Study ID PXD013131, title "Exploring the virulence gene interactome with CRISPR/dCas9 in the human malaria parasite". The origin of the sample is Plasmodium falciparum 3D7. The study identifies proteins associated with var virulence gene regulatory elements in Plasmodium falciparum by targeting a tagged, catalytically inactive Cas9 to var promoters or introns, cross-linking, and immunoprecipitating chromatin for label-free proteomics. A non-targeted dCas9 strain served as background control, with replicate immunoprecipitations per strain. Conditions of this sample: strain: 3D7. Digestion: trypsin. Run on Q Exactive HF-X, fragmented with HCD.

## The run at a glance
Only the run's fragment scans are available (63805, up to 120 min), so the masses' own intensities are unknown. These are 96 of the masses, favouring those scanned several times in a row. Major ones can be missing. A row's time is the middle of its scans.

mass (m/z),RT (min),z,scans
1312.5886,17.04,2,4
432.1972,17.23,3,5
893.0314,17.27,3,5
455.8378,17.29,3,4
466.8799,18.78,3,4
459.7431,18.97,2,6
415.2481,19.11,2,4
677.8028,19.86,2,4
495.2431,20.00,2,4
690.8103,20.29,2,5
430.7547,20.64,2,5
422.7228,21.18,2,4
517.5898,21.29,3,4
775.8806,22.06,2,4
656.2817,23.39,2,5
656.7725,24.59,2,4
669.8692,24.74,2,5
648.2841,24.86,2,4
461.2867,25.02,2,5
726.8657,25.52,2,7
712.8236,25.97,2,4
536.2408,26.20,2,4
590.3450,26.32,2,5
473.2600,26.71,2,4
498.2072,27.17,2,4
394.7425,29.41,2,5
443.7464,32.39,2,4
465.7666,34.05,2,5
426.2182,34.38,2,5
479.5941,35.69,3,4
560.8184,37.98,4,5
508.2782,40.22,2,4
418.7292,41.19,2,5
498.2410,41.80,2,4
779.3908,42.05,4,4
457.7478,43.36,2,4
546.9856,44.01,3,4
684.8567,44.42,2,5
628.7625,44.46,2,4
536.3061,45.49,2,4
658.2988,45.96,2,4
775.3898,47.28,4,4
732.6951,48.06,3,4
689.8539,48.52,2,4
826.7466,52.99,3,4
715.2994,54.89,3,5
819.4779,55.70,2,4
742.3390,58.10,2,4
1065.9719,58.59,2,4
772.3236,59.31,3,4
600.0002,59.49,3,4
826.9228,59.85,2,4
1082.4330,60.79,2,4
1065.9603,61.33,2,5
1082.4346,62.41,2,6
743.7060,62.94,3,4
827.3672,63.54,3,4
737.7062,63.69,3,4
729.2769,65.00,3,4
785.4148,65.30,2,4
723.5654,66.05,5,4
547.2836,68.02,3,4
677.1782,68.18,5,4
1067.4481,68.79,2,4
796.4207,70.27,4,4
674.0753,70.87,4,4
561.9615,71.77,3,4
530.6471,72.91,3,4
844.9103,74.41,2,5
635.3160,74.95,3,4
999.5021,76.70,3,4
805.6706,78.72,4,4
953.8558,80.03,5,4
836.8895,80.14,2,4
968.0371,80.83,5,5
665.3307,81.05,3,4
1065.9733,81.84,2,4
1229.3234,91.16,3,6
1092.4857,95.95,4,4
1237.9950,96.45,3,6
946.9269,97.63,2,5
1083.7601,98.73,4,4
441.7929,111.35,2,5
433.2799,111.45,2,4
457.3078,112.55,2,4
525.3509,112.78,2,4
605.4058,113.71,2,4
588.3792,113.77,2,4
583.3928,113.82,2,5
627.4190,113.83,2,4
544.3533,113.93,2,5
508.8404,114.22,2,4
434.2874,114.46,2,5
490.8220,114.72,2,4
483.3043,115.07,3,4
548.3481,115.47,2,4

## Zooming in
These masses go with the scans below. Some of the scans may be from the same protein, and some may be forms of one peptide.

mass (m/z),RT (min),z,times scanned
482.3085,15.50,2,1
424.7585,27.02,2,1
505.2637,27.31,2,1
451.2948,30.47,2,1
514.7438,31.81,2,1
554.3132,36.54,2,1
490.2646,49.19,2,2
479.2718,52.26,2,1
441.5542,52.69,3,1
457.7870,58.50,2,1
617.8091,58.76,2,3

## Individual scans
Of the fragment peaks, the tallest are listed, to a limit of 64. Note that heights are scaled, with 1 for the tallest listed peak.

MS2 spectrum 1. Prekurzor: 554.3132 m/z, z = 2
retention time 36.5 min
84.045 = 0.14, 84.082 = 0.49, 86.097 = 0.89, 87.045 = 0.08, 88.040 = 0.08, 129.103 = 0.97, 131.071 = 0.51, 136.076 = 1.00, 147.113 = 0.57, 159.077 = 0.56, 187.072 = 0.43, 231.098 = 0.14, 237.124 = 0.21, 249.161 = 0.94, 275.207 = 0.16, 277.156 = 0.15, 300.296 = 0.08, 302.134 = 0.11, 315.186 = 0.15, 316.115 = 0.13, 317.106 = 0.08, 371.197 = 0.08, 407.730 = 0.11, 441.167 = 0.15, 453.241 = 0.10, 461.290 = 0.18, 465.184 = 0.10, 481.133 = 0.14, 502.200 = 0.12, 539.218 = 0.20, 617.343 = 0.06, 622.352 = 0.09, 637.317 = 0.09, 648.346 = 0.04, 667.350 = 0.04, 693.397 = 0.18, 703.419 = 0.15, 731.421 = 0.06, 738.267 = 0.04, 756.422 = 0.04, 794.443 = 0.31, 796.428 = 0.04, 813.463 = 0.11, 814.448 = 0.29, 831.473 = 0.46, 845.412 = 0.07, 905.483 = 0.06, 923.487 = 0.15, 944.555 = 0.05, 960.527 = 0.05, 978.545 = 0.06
Sequence: YIQEIWKK
Chance of being right: 0.99
Source protein: Ribosomal protein L15 (PF3D7_0415900, C0H4A6)
Annotated peaks:
84.045 = 0.14 imm E-H2O, 84.082 = 0.49 imm K-NH3, 86.097 = 0.89 imm L/I, 87.045 = 0.08 ?, 88.040 = 0.08 ?, 129.103 = 0.97 y1-H2O, 131.071 = 0.51 ?, 136.076 = 1.00 imm Y, 147.113 = 0.57 y1, 159.077 = 0.56 ?, 187.072 = 0.43 ?, 231.098 = 0.14 ?, 237.124 = 0.21 ?, 249.161 = 0.94 a2, 275.207 = 0.16 y2, 277.156 = 0.15 b2, 300.296 = 0.08 ?, 302.134 = 0.11 ?, 315.186 = 0.15 ?, 316.115 = 0.13 ?, 317.106 = 0.08 ?, 371.197 = 0.08 internal IQE, 407.730 = 0.11 y6-NH3++, 441.167 = 0.15 ?, 453.241 = 0.10 ?, 461.290 = 0.18 y3, 465.184 = 0.10 ?, 481.133 = 0.14 ?, 502.200 = 0.12 ?, 539.218 = 0.20 ?, 617.343 = 0.06 ?, 622.352 = 0.09 ?, 637.317 = 0.09 ?, 648.346 = 0.04 ?, 667.350 = 0.04 ?, 693.397 = 0.18 ?, 703.419 = 0.15 y5, 731.421 = 0.06 ?, 738.267 = 0.04 ?, 756.422 = 0.04 ?, 794.443 = 0.31 ?, 796.428 = 0.04 ?, 813.463 = 0.11 y6-H2O, 814.448 = 0.29 y6-NH3, 831.473 = 0.46 y6, 845.412 = 0.07 ?, 905.483 = 0.06 ?, 923.487 = 0.15 ?, 944.555 = 0.05 y7, 960.527 = 0.05 ?, 978.545 = 0.06 ?

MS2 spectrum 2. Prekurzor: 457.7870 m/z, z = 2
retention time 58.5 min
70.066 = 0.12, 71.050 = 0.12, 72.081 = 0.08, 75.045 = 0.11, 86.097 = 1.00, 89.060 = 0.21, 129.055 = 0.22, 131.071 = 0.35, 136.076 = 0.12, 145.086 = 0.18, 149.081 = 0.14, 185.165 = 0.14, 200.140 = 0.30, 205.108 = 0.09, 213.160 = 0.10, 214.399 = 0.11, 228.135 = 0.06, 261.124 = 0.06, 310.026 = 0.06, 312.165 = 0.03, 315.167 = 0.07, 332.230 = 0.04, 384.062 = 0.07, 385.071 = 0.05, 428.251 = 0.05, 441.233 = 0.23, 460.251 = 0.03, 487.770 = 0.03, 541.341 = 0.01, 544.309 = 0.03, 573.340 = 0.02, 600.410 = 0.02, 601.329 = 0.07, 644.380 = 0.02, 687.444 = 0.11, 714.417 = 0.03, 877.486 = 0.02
Sequence: NISLNLLK
Chance of being right: 0.80
Source protein: Uncharacterized protein (PF3D7_1466800, Q8IKG9), if the peptide is right
Annotated peaks:
70.066 = 0.12 ?, 71.050 = 0.12 ?, 72.081 = 0.08 ?, 75.045 = 0.11 ?, 86.097 = 1.00 imm L/I, 89.060 = 0.21 ?, 129.055 = 0.22 ?, 131.071 = 0.35 ?, 136.076 = 0.12 ?, 145.086 = 0.18 ?, 149.081 = 0.14 ?, 185.165 = 0.14 ?, 200.140 = 0.30 a2, 205.108 = 0.09 ?, 213.160 = 0.10 ?, 214.399 = 0.11 ?, 228.135 = 0.06 b2, 261.124 = 0.06 ?, 310.026 = 0.06 ?, 312.165 = 0.03 ?, 315.167 = 0.07 b3, 332.230 = 0.04 ?, 384.062 = 0.07 ?, 385.071 = 0.05 ?, 428.251 = 0.05 b4, 441.233 = 0.23 ?, 460.251 = 0.03 ?, 487.770 = 0.03 ?, 541.341 = 0.01 ?, 544.309 = 0.03 ?, 573.340 = 0.02 ?, 600.410 = 0.02 y5, 601.329 = 0.07 ?, 644.380 = 0.02 ?, 687.444 = 0.11 y6, 714.417 = 0.03 ?, 877.486 = 0.02 ?

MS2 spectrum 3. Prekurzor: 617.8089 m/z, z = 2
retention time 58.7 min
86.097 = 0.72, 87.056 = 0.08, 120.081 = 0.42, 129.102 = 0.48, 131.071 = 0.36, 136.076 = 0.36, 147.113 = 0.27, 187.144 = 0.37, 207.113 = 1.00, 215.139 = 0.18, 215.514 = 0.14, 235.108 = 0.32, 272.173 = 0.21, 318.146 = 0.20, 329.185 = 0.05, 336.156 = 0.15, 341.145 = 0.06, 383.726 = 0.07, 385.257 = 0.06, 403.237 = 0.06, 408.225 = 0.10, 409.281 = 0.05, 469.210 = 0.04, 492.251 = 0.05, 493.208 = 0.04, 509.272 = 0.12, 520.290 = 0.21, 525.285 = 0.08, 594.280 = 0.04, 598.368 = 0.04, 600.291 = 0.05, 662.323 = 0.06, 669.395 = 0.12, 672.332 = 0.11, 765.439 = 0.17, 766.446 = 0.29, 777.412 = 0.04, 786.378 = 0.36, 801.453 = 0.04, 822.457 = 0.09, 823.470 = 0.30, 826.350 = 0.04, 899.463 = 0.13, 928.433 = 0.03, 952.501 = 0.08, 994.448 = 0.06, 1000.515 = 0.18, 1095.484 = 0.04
Sequence: SFTINYTNFK
Chance of being right: 0.99
Source protein: Uncharacterized protein (PF3D7_1466800, Q8IKG9)
Annotated peaks:
86.097 = 0.72 imm L/I, 87.056 = 0.08 imm N, 120.081 = 0.42 imm F, 129.102 = 0.48 y1-H2O, 131.071 = 0.36 ?, 136.076 = 0.36 imm Y, 147.113 = 0.27 y1, 187.144 = 0.37 internal TI-CO, 207.113 = 1.00 a2, 215.139 = 0.18 internal TI, 215.514 = 0.14 ?, 235.108 = 0.32 b2, 272.173 = 0.21 ?, 318.146 = 0.20 b3-H2O, 329.185 = 0.05 internal TIN, 336.156 = 0.15 b3, 341.145 = 0.06 ?, 383.726 = 0.07 ?, 385.257 = 0.06 ?, 403.237 = 0.06 ?, 408.225 = 0.10 y3, 409.281 = 0.05 ?, 469.210 = 0.04 ?, 492.251 = 0.05 y4-NH3, 493.208 = 0.04 ?, 509.272 = 0.12 y4, 520.290 = 0.21 ?, 525.285 = 0.08 ?, 594.280 = 0.04 ?, 598.368 = 0.04 ?, 600.291 = 0.05 ?, 662.323 = 0.06 ?, 669.395 = 0.12 ?, 672.332 = 0.11 y5, 765.439 = 0.17 ?, 766.446 = 0.29 ?, 777.412 = 0.04 ?, 786.378 = 0.36 y6, 801.453 = 0.04 ?, 822.457 = 0.09 ?, 823.470 = 0.30 ?, 826.350 = 0.04 ?, 899.463 = 0.13 y7, 928.433 = 0.03 ?, 952.501 = 0.08 ?, 994.448 = 0.06 ?, 1000.515 = 0.18 y8, 1095.484 = 0.04 ?

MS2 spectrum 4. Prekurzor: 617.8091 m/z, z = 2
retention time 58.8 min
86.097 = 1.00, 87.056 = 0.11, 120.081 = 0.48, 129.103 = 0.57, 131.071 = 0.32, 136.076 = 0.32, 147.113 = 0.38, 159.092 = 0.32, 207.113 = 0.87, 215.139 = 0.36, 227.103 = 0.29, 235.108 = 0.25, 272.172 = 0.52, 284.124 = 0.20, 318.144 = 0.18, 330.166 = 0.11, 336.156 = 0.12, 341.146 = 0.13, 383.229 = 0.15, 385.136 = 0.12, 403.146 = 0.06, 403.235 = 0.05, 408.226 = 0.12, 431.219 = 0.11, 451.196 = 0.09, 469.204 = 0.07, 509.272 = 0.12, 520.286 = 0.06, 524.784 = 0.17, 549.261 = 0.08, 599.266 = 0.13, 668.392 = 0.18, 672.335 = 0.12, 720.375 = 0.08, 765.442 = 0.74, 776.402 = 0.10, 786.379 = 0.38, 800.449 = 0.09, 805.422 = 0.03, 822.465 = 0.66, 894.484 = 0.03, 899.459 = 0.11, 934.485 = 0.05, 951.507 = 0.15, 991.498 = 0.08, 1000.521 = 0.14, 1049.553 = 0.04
The same precursor as scan 3 and at about the same time. Shared peaks include scan 3's b3, y1, y3, y4, y5, y6, y7 and y8.
Sequence: SFTINYTNFK
Chance of being right: 0.99
Source protein: Uncharacterized protein (PF3D7_1466800, Q8IKG9)
Annotated peaks:
86.097 = 1.00 imm L/I, 87.056 = 0.11 imm N, 120.081 = 0.48 imm F, 129.103 = 0.57 y1-H2O, 131.071 = 0.32 ?, 136.076 = 0.32 imm Y, 147.113 = 0.38 y1, 159.092 = 0.32 ?, 207.113 = 0.87 a2, 215.139 = 0.36 internal TI, 227.103 = 0.29 ?, 235.108 = 0.25 b2, 272.172 = 0.52 ?, 284.124 = 0.20 ?, 318.144 = 0.18 b3-H2O, 330.166 = 0.11 ?, 336.156 = 0.12 b3, 341.146 = 0.13 ?, 383.229 = 0.15 ?, 385.136 = 0.12 ?, 403.146 = 0.06 ?, 403.235 = 0.05 ?, 408.226 = 0.12 y3, 431.219 = 0.11 ?, 451.196 = 0.09 ?, 469.204 = 0.07 ?, 509.272 = 0.12 y4, 520.286 = 0.06 ?, 524.784 = 0.17 ?, 549.261 = 0.08 ?, 599.266 = 0.13 ?, 668.392 = 0.18 ?, 672.335 = 0.12 y5, 720.375 = 0.08 ?, 765.442 = 0.74 ?, 776.402 = 0.10 ?, 786.379 = 0.38 y6, 800.449 = 0.09 ?, 805.422 = 0.03 ?, 822.465 = 0.66 ?, 894.484 = 0.03 ?, 899.459 = 0.11 y7, 934.485 = 0.05 ?, 951.507 = 0.15 ?, 991.498 = 0.08 ?, 1000.521 = 0.14 y8, 1049.553 = 0.04 ?

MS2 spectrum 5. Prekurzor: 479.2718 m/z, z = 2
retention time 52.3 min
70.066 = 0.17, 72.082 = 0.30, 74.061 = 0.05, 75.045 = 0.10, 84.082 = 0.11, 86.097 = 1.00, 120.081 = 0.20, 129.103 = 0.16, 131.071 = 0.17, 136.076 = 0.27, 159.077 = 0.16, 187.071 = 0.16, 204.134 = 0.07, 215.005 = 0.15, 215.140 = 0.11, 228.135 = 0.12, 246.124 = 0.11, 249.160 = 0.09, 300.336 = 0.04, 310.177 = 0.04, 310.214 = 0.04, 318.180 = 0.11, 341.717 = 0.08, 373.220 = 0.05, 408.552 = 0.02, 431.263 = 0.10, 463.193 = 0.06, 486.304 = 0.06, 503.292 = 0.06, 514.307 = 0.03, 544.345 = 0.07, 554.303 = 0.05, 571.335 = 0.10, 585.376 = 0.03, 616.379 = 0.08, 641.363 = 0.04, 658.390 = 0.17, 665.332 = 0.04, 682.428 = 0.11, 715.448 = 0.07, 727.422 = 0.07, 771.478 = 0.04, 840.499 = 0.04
Sequence: DAINILNGK
Chance of being right: 0.99
Source protein: RNA-binding protein, putative (PF3D7_1004400, Q8IJZ3)
Annotated peaks:
70.066 = 0.17 ?, 72.082 = 0.30 ?, 74.061 = 0.05 ?, 75.045 = 0.10 ?, 84.082 = 0.11 imm K-NH3, 86.097 = 1.00 imm L/I, 120.081 = 0.20 ?, 129.103 = 0.16 y1-H2O, 131.071 = 0.17 ?, 136.076 = 0.27 ?, 159.077 = 0.16 a2, 187.071 = 0.16 b2, 204.134 = 0.07 y2, 215.005 = 0.15 ?, 215.140 = 0.11 ?, 228.135 = 0.12 ?, 246.124 = 0.11 ?, 249.160 = 0.09 ?, 300.336 = 0.04 ?, 310.177 = 0.04 ?, 310.214 = 0.04 ?, 318.180 = 0.11 y3, 341.717 = 0.08 ?, 373.220 = 0.05 ?, 408.552 = 0.02 ?, 431.263 = 0.10 y4, 463.193 = 0.06 ?, 486.304 = 0.06 ?, 503.292 = 0.06 ?, 514.307 = 0.03 ?, 544.345 = 0.07 y5, 554.303 = 0.05 ?, 571.335 = 0.10 ?, 585.376 = 0.03 ?, 616.379 = 0.08 ?, 641.363 = 0.04 y6-NH3, 658.390 = 0.17 y6, 665.332 = 0.04 ?, 682.428 = 0.11 ?, 715.448 = 0.07 ?, 727.422 = 0.07 ?, 771.478 = 0.04 y7, 840.499 = 0.04 ?

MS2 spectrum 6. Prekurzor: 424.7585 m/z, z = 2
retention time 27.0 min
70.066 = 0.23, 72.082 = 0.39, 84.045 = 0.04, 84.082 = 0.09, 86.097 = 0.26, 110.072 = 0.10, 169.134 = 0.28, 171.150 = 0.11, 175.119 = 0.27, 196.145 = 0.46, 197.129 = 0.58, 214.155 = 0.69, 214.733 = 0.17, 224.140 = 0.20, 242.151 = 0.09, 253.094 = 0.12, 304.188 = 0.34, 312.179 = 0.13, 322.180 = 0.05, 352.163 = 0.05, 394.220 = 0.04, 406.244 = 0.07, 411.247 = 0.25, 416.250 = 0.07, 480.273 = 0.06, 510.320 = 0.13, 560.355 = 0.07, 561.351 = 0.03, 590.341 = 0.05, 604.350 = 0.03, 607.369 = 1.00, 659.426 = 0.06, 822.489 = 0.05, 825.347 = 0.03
Sequence: QLPVVHR
Chance of being right: 0.99
Source protein: Ribosomal protein L15 (PF3D7_0415900, C0H4A6)
Annotated peaks:
70.066 = 0.23 imm P, 72.082 = 0.39 imm V, 84.045 = 0.04 imm Q-NH3, 84.082 = 0.09 ?, 86.097 = 0.26 imm L/I, 110.072 = 0.10 imm H, 169.134 = 0.28 internal PV-CO, 171.150 = 0.11 ?, 175.119 = 0.27 y1, 196.145 = 0.46 ?, 197.129 = 0.58 internal PV, 214.155 = 0.69 a2, 214.733 = 0.17 ?, 224.140 = 0.20 b2-H2O, 242.151 = 0.09 b2, 253.094 = 0.12 ?, 304.188 = 0.34 y5++, 312.179 = 0.13 y2, 322.180 = 0.05 b3-NH3, 352.163 = 0.05 ?, 394.220 = 0.04 y3-NH3, 406.244 = 0.07 ?, 411.247 = 0.25 y3, 416.250 = 0.07 precursor-NH3++, 480.273 = 0.06 ?, 510.320 = 0.13 y4, 560.355 = 0.07 ?, 561.351 = 0.03 ?, 590.341 = 0.05 y5-NH3, 604.350 = 0.03 ?, 607.369 = 1.00 y5, 659.426 = 0.06 ?, 822.489 = 0.05 ?, 825.347 = 0.03 ?

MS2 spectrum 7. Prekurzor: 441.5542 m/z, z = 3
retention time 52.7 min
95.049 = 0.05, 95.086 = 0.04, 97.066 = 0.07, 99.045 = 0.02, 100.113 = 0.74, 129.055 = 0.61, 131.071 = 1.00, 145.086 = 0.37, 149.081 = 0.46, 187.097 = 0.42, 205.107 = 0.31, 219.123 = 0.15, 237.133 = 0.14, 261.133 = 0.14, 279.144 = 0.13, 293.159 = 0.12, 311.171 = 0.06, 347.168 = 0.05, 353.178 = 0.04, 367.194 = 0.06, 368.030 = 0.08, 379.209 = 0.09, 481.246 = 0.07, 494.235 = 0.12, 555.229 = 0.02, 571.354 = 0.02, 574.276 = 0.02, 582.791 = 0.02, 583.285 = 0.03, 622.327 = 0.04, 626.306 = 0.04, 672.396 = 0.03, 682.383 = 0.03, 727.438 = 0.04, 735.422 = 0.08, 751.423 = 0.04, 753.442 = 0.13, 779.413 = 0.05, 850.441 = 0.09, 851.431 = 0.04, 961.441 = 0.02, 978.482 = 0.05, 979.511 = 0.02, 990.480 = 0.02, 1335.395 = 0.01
Sequence: ASWQDLKDFGR
Chance of being right: 0.90
Source protein: RNA-binding protein, putative (PF3D7_1004400, Q8IJZ3)
Annotated peaks:
95.049 = 0.05 ?, 95.086 = 0.04 ?, 97.066 = 0.07 ?, 99.045 = 0.02 ?, 100.113 = 0.74 ?, 129.055 = 0.61 ?, 131.071 = 1.00 ?, 145.086 = 0.37 ?, 149.081 = 0.46 ?, 187.097 = 0.42 ?, 205.107 = 0.31 ?, 219.123 = 0.15 ?, 237.133 = 0.14 ?, 261.133 = 0.14 ?, 279.144 = 0.13 ?, 293.159 = 0.12 ?, 311.171 = 0.06 ?, 347.168 = 0.05 ?, 353.178 = 0.04 ?, 367.194 = 0.06 ?, 368.030 = 0.08 ?, 379.209 = 0.09 y3, 481.246 = 0.07 y8-NH3++, 494.235 = 0.12 y4, 555.229 = 0.02 ?, 571.354 = 0.02 ?, 574.276 = 0.02 y9-NH3++, 582.791 = 0.02 y9++, 583.285 = 0.03 ?, 622.327 = 0.04 y5, 626.306 = 0.04 y10++, 672.396 = 0.03 ?, 682.383 = 0.03 ?, 727.438 = 0.04 ?, 735.422 = 0.08 y6, 751.423 = 0.04 ?, 753.442 = 0.13 ?, 779.413 = 0.05 ?, 850.441 = 0.09 y7, 851.431 = 0.04 ?, 961.441 = 0.02 ?, 978.482 = 0.05 y8, 979.511 = 0.02 ?, 990.480 = 0.02 ?, 1335.395 = 0.01 ?

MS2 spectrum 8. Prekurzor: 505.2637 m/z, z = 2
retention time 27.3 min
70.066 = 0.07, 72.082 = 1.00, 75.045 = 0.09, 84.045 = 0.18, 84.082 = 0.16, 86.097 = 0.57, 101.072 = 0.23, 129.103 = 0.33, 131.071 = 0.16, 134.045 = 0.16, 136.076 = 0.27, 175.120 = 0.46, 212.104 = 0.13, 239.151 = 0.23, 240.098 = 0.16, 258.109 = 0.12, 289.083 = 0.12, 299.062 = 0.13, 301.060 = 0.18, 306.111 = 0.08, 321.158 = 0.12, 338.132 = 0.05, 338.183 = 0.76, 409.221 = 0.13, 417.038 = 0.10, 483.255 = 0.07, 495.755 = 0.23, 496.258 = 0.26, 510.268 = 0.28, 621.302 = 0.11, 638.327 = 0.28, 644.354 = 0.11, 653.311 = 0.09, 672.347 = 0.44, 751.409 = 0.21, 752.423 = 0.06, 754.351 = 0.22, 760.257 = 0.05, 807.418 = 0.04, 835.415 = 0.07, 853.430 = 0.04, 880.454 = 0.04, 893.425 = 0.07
Sequence: VRTWEYR
Chance of being right: 0.75
Source protein: Ribosomal protein L15 (PF3D7_0415900, C0H4A6), if the peptide is right
Annotated peaks:
70.066 = 0.07 ?, 72.082 = 1.00 imm V, 75.045 = 0.09 ?, 84.045 = 0.18 imm E-H2O, 84.082 = 0.16 ?, 86.097 = 0.57 ?, 101.072 = 0.23 ?, 129.103 = 0.33 ?, 131.071 = 0.16 ?, 134.045 = 0.16 ?, 136.076 = 0.27 imm Y, 175.120 = 0.46 y1, 212.104 = 0.13 ?, 239.151 = 0.23 b2-NH3, 240.098 = 0.16 ?, 258.109 = 0.12 ?, 289.083 = 0.12 ?, 299.062 = 0.13 ?, 301.060 = 0.18 ?, 306.111 = 0.08 ?, 321.158 = 0.12 y2-NH3, 338.132 = 0.05 ?, 338.183 = 0.76 y2, 409.221 = 0.13 ?, 417.038 = 0.10 ?, 483.255 = 0.07 ?, 495.755 = 0.23 ?, 496.258 = 0.26 precursor-H2O++, 510.268 = 0.28 ?, 621.302 = 0.11 ?, 638.327 = 0.28 ?, 644.354 = 0.11 a5, 653.311 = 0.09 y4, 672.347 = 0.44 b5, 751.409 = 0.21 ?, 752.423 = 0.06 ?, 754.351 = 0.22 y5, 760.257 = 0.05 ?, 807.418 = 0.04 a6, 835.415 = 0.07 b6, 853.430 = 0.04 ?, 880.454 = 0.04 ?, 893.425 = 0.07 y6-NH3

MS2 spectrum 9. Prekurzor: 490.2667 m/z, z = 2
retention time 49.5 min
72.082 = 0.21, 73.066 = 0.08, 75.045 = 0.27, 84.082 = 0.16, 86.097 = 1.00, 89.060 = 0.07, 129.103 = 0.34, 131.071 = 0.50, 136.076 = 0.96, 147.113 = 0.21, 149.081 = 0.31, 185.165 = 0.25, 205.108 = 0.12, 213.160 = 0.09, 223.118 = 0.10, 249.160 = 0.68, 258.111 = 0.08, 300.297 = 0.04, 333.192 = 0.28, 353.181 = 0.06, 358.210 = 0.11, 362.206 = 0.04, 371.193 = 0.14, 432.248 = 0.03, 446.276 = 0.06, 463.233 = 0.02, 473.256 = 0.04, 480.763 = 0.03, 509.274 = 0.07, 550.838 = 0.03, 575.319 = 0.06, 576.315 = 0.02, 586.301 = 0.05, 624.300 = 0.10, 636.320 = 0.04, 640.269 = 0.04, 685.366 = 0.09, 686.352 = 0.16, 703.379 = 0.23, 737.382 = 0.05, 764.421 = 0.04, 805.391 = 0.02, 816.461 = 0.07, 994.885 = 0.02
Against scan 1, this peptide measures about 128.09 Da lighter. Shared peaks include that scan's y1. Moved by the same mass: scan 1's y3 to 333.192 (y2 here), y5 to 575.319 (y4 here), y6 to 703.379 (y5 here), y7 to 816.461 (y6 here).
Sequence: YIQEIWK
Chance of being right: 0.99
Source protein: Ribosomal protein L15 (PF3D7_0415900, C0H4A6)
Annotated peaks:
72.082 = 0.21 ?, 73.066 = 0.08 ?, 75.045 = 0.27 ?, 84.082 = 0.16 imm K-NH3, 86.097 = 1.00 imm L/I, 89.060 = 0.07 ?, 129.103 = 0.34 y1-H2O, 131.071 = 0.50 ?, 136.076 = 0.96 imm Y, 147.113 = 0.21 y1, 149.081 = 0.31 ?, 185.165 = 0.25 ?, 205.108 = 0.12 ?, 213.160 = 0.09 ?, 223.118 = 0.10 ?, 249.160 = 0.68 a2, 258.111 = 0.08 internal QE, 300.297 = 0.04 ?, 333.192 = 0.28 y2, 353.181 = 0.06 internal IQE-H2O, 358.210 = 0.11 ?, 362.206 = 0.04 ?, 371.193 = 0.14 internal IQE, 432.248 = 0.03 ?, 446.276 = 0.06 y3, 463.233 = 0.02 ?, 473.256 = 0.04 ?, 480.763 = 0.03 ?, 509.274 = 0.07 ?, 550.838 = 0.03 ?, 575.319 = 0.06 y4, 576.315 = 0.02 ?, 586.301 = 0.05 ?, 624.300 = 0.10 ?, 636.320 = 0.04 ?, 640.269 = 0.04 ?, 685.366 = 0.09 y5-H2O, 686.352 = 0.16 y5-NH3, 703.379 = 0.23 y5, 737.382 = 0.05 ?, 764.421 = 0.04 ?, 805.391 = 0.02 ?, 816.461 = 0.07 y6, 994.885 = 0.02 ?

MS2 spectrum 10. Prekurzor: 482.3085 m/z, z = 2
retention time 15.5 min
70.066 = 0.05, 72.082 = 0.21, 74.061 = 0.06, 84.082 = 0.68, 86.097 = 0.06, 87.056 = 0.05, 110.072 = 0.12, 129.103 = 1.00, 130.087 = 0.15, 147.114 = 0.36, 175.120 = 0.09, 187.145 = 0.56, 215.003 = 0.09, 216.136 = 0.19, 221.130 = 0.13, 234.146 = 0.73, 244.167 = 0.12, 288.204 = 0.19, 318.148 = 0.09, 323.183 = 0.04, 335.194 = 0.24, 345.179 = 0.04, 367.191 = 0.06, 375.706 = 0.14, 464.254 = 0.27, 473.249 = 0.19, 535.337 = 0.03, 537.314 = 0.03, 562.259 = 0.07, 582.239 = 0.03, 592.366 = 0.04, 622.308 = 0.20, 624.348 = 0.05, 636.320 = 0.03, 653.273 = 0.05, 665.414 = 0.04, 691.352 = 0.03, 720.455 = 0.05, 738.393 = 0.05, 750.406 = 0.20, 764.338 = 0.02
Sequence: KGIVHGKPK
Chance of being right: 0.99
Source protein: Ribosomal protein L15 (PF3D7_0415900, C0H4A6)
Annotated peaks:
70.066 = 0.05 imm P, 72.082 = 0.21 imm V, 74.061 = 0.06 ?, 84.082 = 0.68 imm K-NH3, 86.097 = 0.06 imm L/I, 87.056 = 0.05 ?, 110.072 = 0.12 imm H, 129.103 = 1.00 y1-H2O, 130.087 = 0.15 y1-NH3, 147.114 = 0.36 y1, 175.120 = 0.09 ?, 187.145 = 0.56 ?, 215.003 = 0.09 ?, 216.136 = 0.19 ?, 221.130 = 0.13 ?, 234.146 = 0.73 ?, 244.167 = 0.12 y2, 288.204 = 0.19 ?, 318.148 = 0.09 ?, 323.183 = 0.04 ?, 335.194 = 0.24 ?, 345.179 = 0.04 ?, 367.191 = 0.06 ?, 375.706 = 0.14 ?, 464.254 = 0.27 ?, 473.249 = 0.19 ?, 535.337 = 0.03 b5, 537.314 = 0.03 ?, 562.259 = 0.07 ?, 582.239 = 0.03 ?, 592.366 = 0.04 b6, 622.308 = 0.20 ?, 624.348 = 0.05 ?, 636.320 = 0.03 ?, 653.273 = 0.05 ?, 665.414 = 0.04 y6, 691.352 = 0.03 ?, 720.455 = 0.05 b7, 738.393 = 0.05 ?, 750.406 = 0.20 ?, 764.338 = 0.02 ?

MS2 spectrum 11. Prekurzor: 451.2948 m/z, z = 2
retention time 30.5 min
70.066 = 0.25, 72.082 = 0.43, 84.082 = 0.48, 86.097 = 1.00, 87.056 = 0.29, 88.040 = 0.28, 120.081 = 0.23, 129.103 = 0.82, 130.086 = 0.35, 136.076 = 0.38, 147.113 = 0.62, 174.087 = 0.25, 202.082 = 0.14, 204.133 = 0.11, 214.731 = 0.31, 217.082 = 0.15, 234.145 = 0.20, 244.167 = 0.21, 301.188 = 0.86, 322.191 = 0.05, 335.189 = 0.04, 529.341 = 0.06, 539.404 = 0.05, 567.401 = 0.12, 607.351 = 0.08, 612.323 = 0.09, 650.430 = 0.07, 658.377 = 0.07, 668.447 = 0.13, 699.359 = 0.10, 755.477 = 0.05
Sequence: IRIALTSK
Chance of being right: 0.65
Source protein: Small ribosomal subunit protein uS10 (PF3D7_1003500, Q8IK02), if the peptide is right
Annotated peaks:
70.066 = 0.25 ?, 72.082 = 0.43 ?, 84.082 = 0.48 imm K-NH3, 86.097 = 1.00 imm L/I, 87.056 = 0.29 ?, 88.040 = 0.28 ?, 120.081 = 0.23 ?, 129.103 = 0.82 y1-H2O, 130.086 = 0.35 y1-NH3, 136.076 = 0.38 ?, 147.113 = 0.62 y1, 174.087 = 0.25 ?, 202.082 = 0.14 ?, 204.133 = 0.11 ?, 214.731 = 0.31 ?, 217.082 = 0.15 ?, 234.145 = 0.20 y2, 244.167 = 0.21 ?, 301.188 = 0.86 ?, 322.191 = 0.05 ?, 335.189 = 0.04 y3, 529.341 = 0.06 ?, 539.404 = 0.05 a5, 567.401 = 0.12 b5, 607.351 = 0.08 ?, 612.323 = 0.09 ?, 650.430 = 0.07 b6-H2O, 658.377 = 0.07 ?, 668.447 = 0.13 b6, 699.359 = 0.10 ?, 755.477 = 0.05 b7

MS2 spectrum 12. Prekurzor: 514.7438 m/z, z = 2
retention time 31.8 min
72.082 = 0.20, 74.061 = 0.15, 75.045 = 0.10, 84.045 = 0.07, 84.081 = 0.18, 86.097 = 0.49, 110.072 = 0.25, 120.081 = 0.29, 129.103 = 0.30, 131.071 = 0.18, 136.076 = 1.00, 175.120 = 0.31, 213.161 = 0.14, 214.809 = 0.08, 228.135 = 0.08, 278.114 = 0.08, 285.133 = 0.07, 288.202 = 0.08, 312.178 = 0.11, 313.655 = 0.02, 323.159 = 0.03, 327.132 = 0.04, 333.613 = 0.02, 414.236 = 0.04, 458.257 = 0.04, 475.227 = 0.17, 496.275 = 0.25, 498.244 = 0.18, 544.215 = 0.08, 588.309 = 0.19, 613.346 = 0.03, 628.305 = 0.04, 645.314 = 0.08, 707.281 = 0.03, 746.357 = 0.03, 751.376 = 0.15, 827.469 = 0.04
Sequence: GGYYINEGR
Chance of being right: 0.98
Source protein: RNA-binding protein, putative (PF3D7_1004400, Q8IJZ3)
Annotated peaks:
72.082 = 0.20 ?, 74.061 = 0.15 ?, 75.045 = 0.10 ?, 84.045 = 0.07 imm E-H2O, 84.081 = 0.18 ?, 86.097 = 0.49 imm L/I, 110.072 = 0.25 ?, 120.081 = 0.29 ?, 129.103 = 0.30 ?, 131.071 = 0.18 ?, 136.076 = 1.00 imm Y, 175.120 = 0.31 y1, 213.161 = 0.14 ?, 214.809 = 0.08 ?, 228.135 = 0.08 internal IN, 278.114 = 0.08 b3, 285.133 = 0.07 ?, 288.202 = 0.08 ?, 312.178 = 0.11 ?, 313.655 = 0.02 ?, 323.159 = 0.03 ?, 327.132 = 0.04 internal YY, 333.613 = 0.02 ?, 414.236 = 0.04 ?, 458.257 = 0.04 ?, 475.227 = 0.17 y4, 496.275 = 0.25 ?, 498.244 = 0.18 ?, 544.215 = 0.08 ?, 588.309 = 0.19 y5, 613.346 = 0.03 ?, 628.305 = 0.04 ?, 645.314 = 0.08 ?, 707.281 = 0.03 ?, 746.357 = 0.03 ?, 751.376 = 0.15 y6, 827.469 = 0.04 ?
Another precursor seems to contribute: HFDGSYSTFGEHR (3+), giving 285.133 is b2, 312.178 is y2, 498.244 is y4, 544.215 is b5, 645.314 is y5, 707.281 is b6, 746.357 is y6

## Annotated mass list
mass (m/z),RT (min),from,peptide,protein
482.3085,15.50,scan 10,KGIVHGKPK,Ribosomal protein L15 (C0H4A6)
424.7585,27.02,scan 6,QLPVVHR,Ribosomal protein L15 (C0H4A6)
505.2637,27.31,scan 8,VRTWEYR (uncertain),"Ribosomal protein L15 (C0H4A6), if the peptide is right"
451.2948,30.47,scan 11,IRIALTSK (uncertain),"Small ribosomal subunit protein uS10 (Q8IK02), if the peptide is right"
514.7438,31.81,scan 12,GGYYINEGR,"RNA-binding protein, putative (Q8IJZ3)"
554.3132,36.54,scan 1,YIQEIWKK,Ribosomal protein L15 (C0H4A6)
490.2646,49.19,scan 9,YIQEIWK,Ribosomal protein L15 (C0H4A6)
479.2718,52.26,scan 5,DAINILNGK,"RNA-binding protein, putative (Q8IJZ3)"
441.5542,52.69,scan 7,ASWQDLKDFGR,"RNA-binding protein, putative (Q8IJZ3)"
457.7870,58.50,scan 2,NISLNLLK (uncertain),"Uncharacterized protein (Q8IKG9), if the peptide is right"
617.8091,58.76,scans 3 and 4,SFTINYTNFK,Uncharacterized protein (Q8IKG9)

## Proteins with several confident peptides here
- Scans 1, 6, 9 and 10: 4 peptides of Ribosomal protein L15 (PF3D7_0415900, C0H4A6). These scans cover residues 6-13, 32-38 and 77-85 of its 205 residues. Scan 8 may belong here too.
- Scans 5, 7 and 12: 3 peptides of RNA-binding protein, putative (PF3D7_1004400, Q8IJZ3). These scans cover residues 51-59, 451-461 and 494-502 of its 880 residues.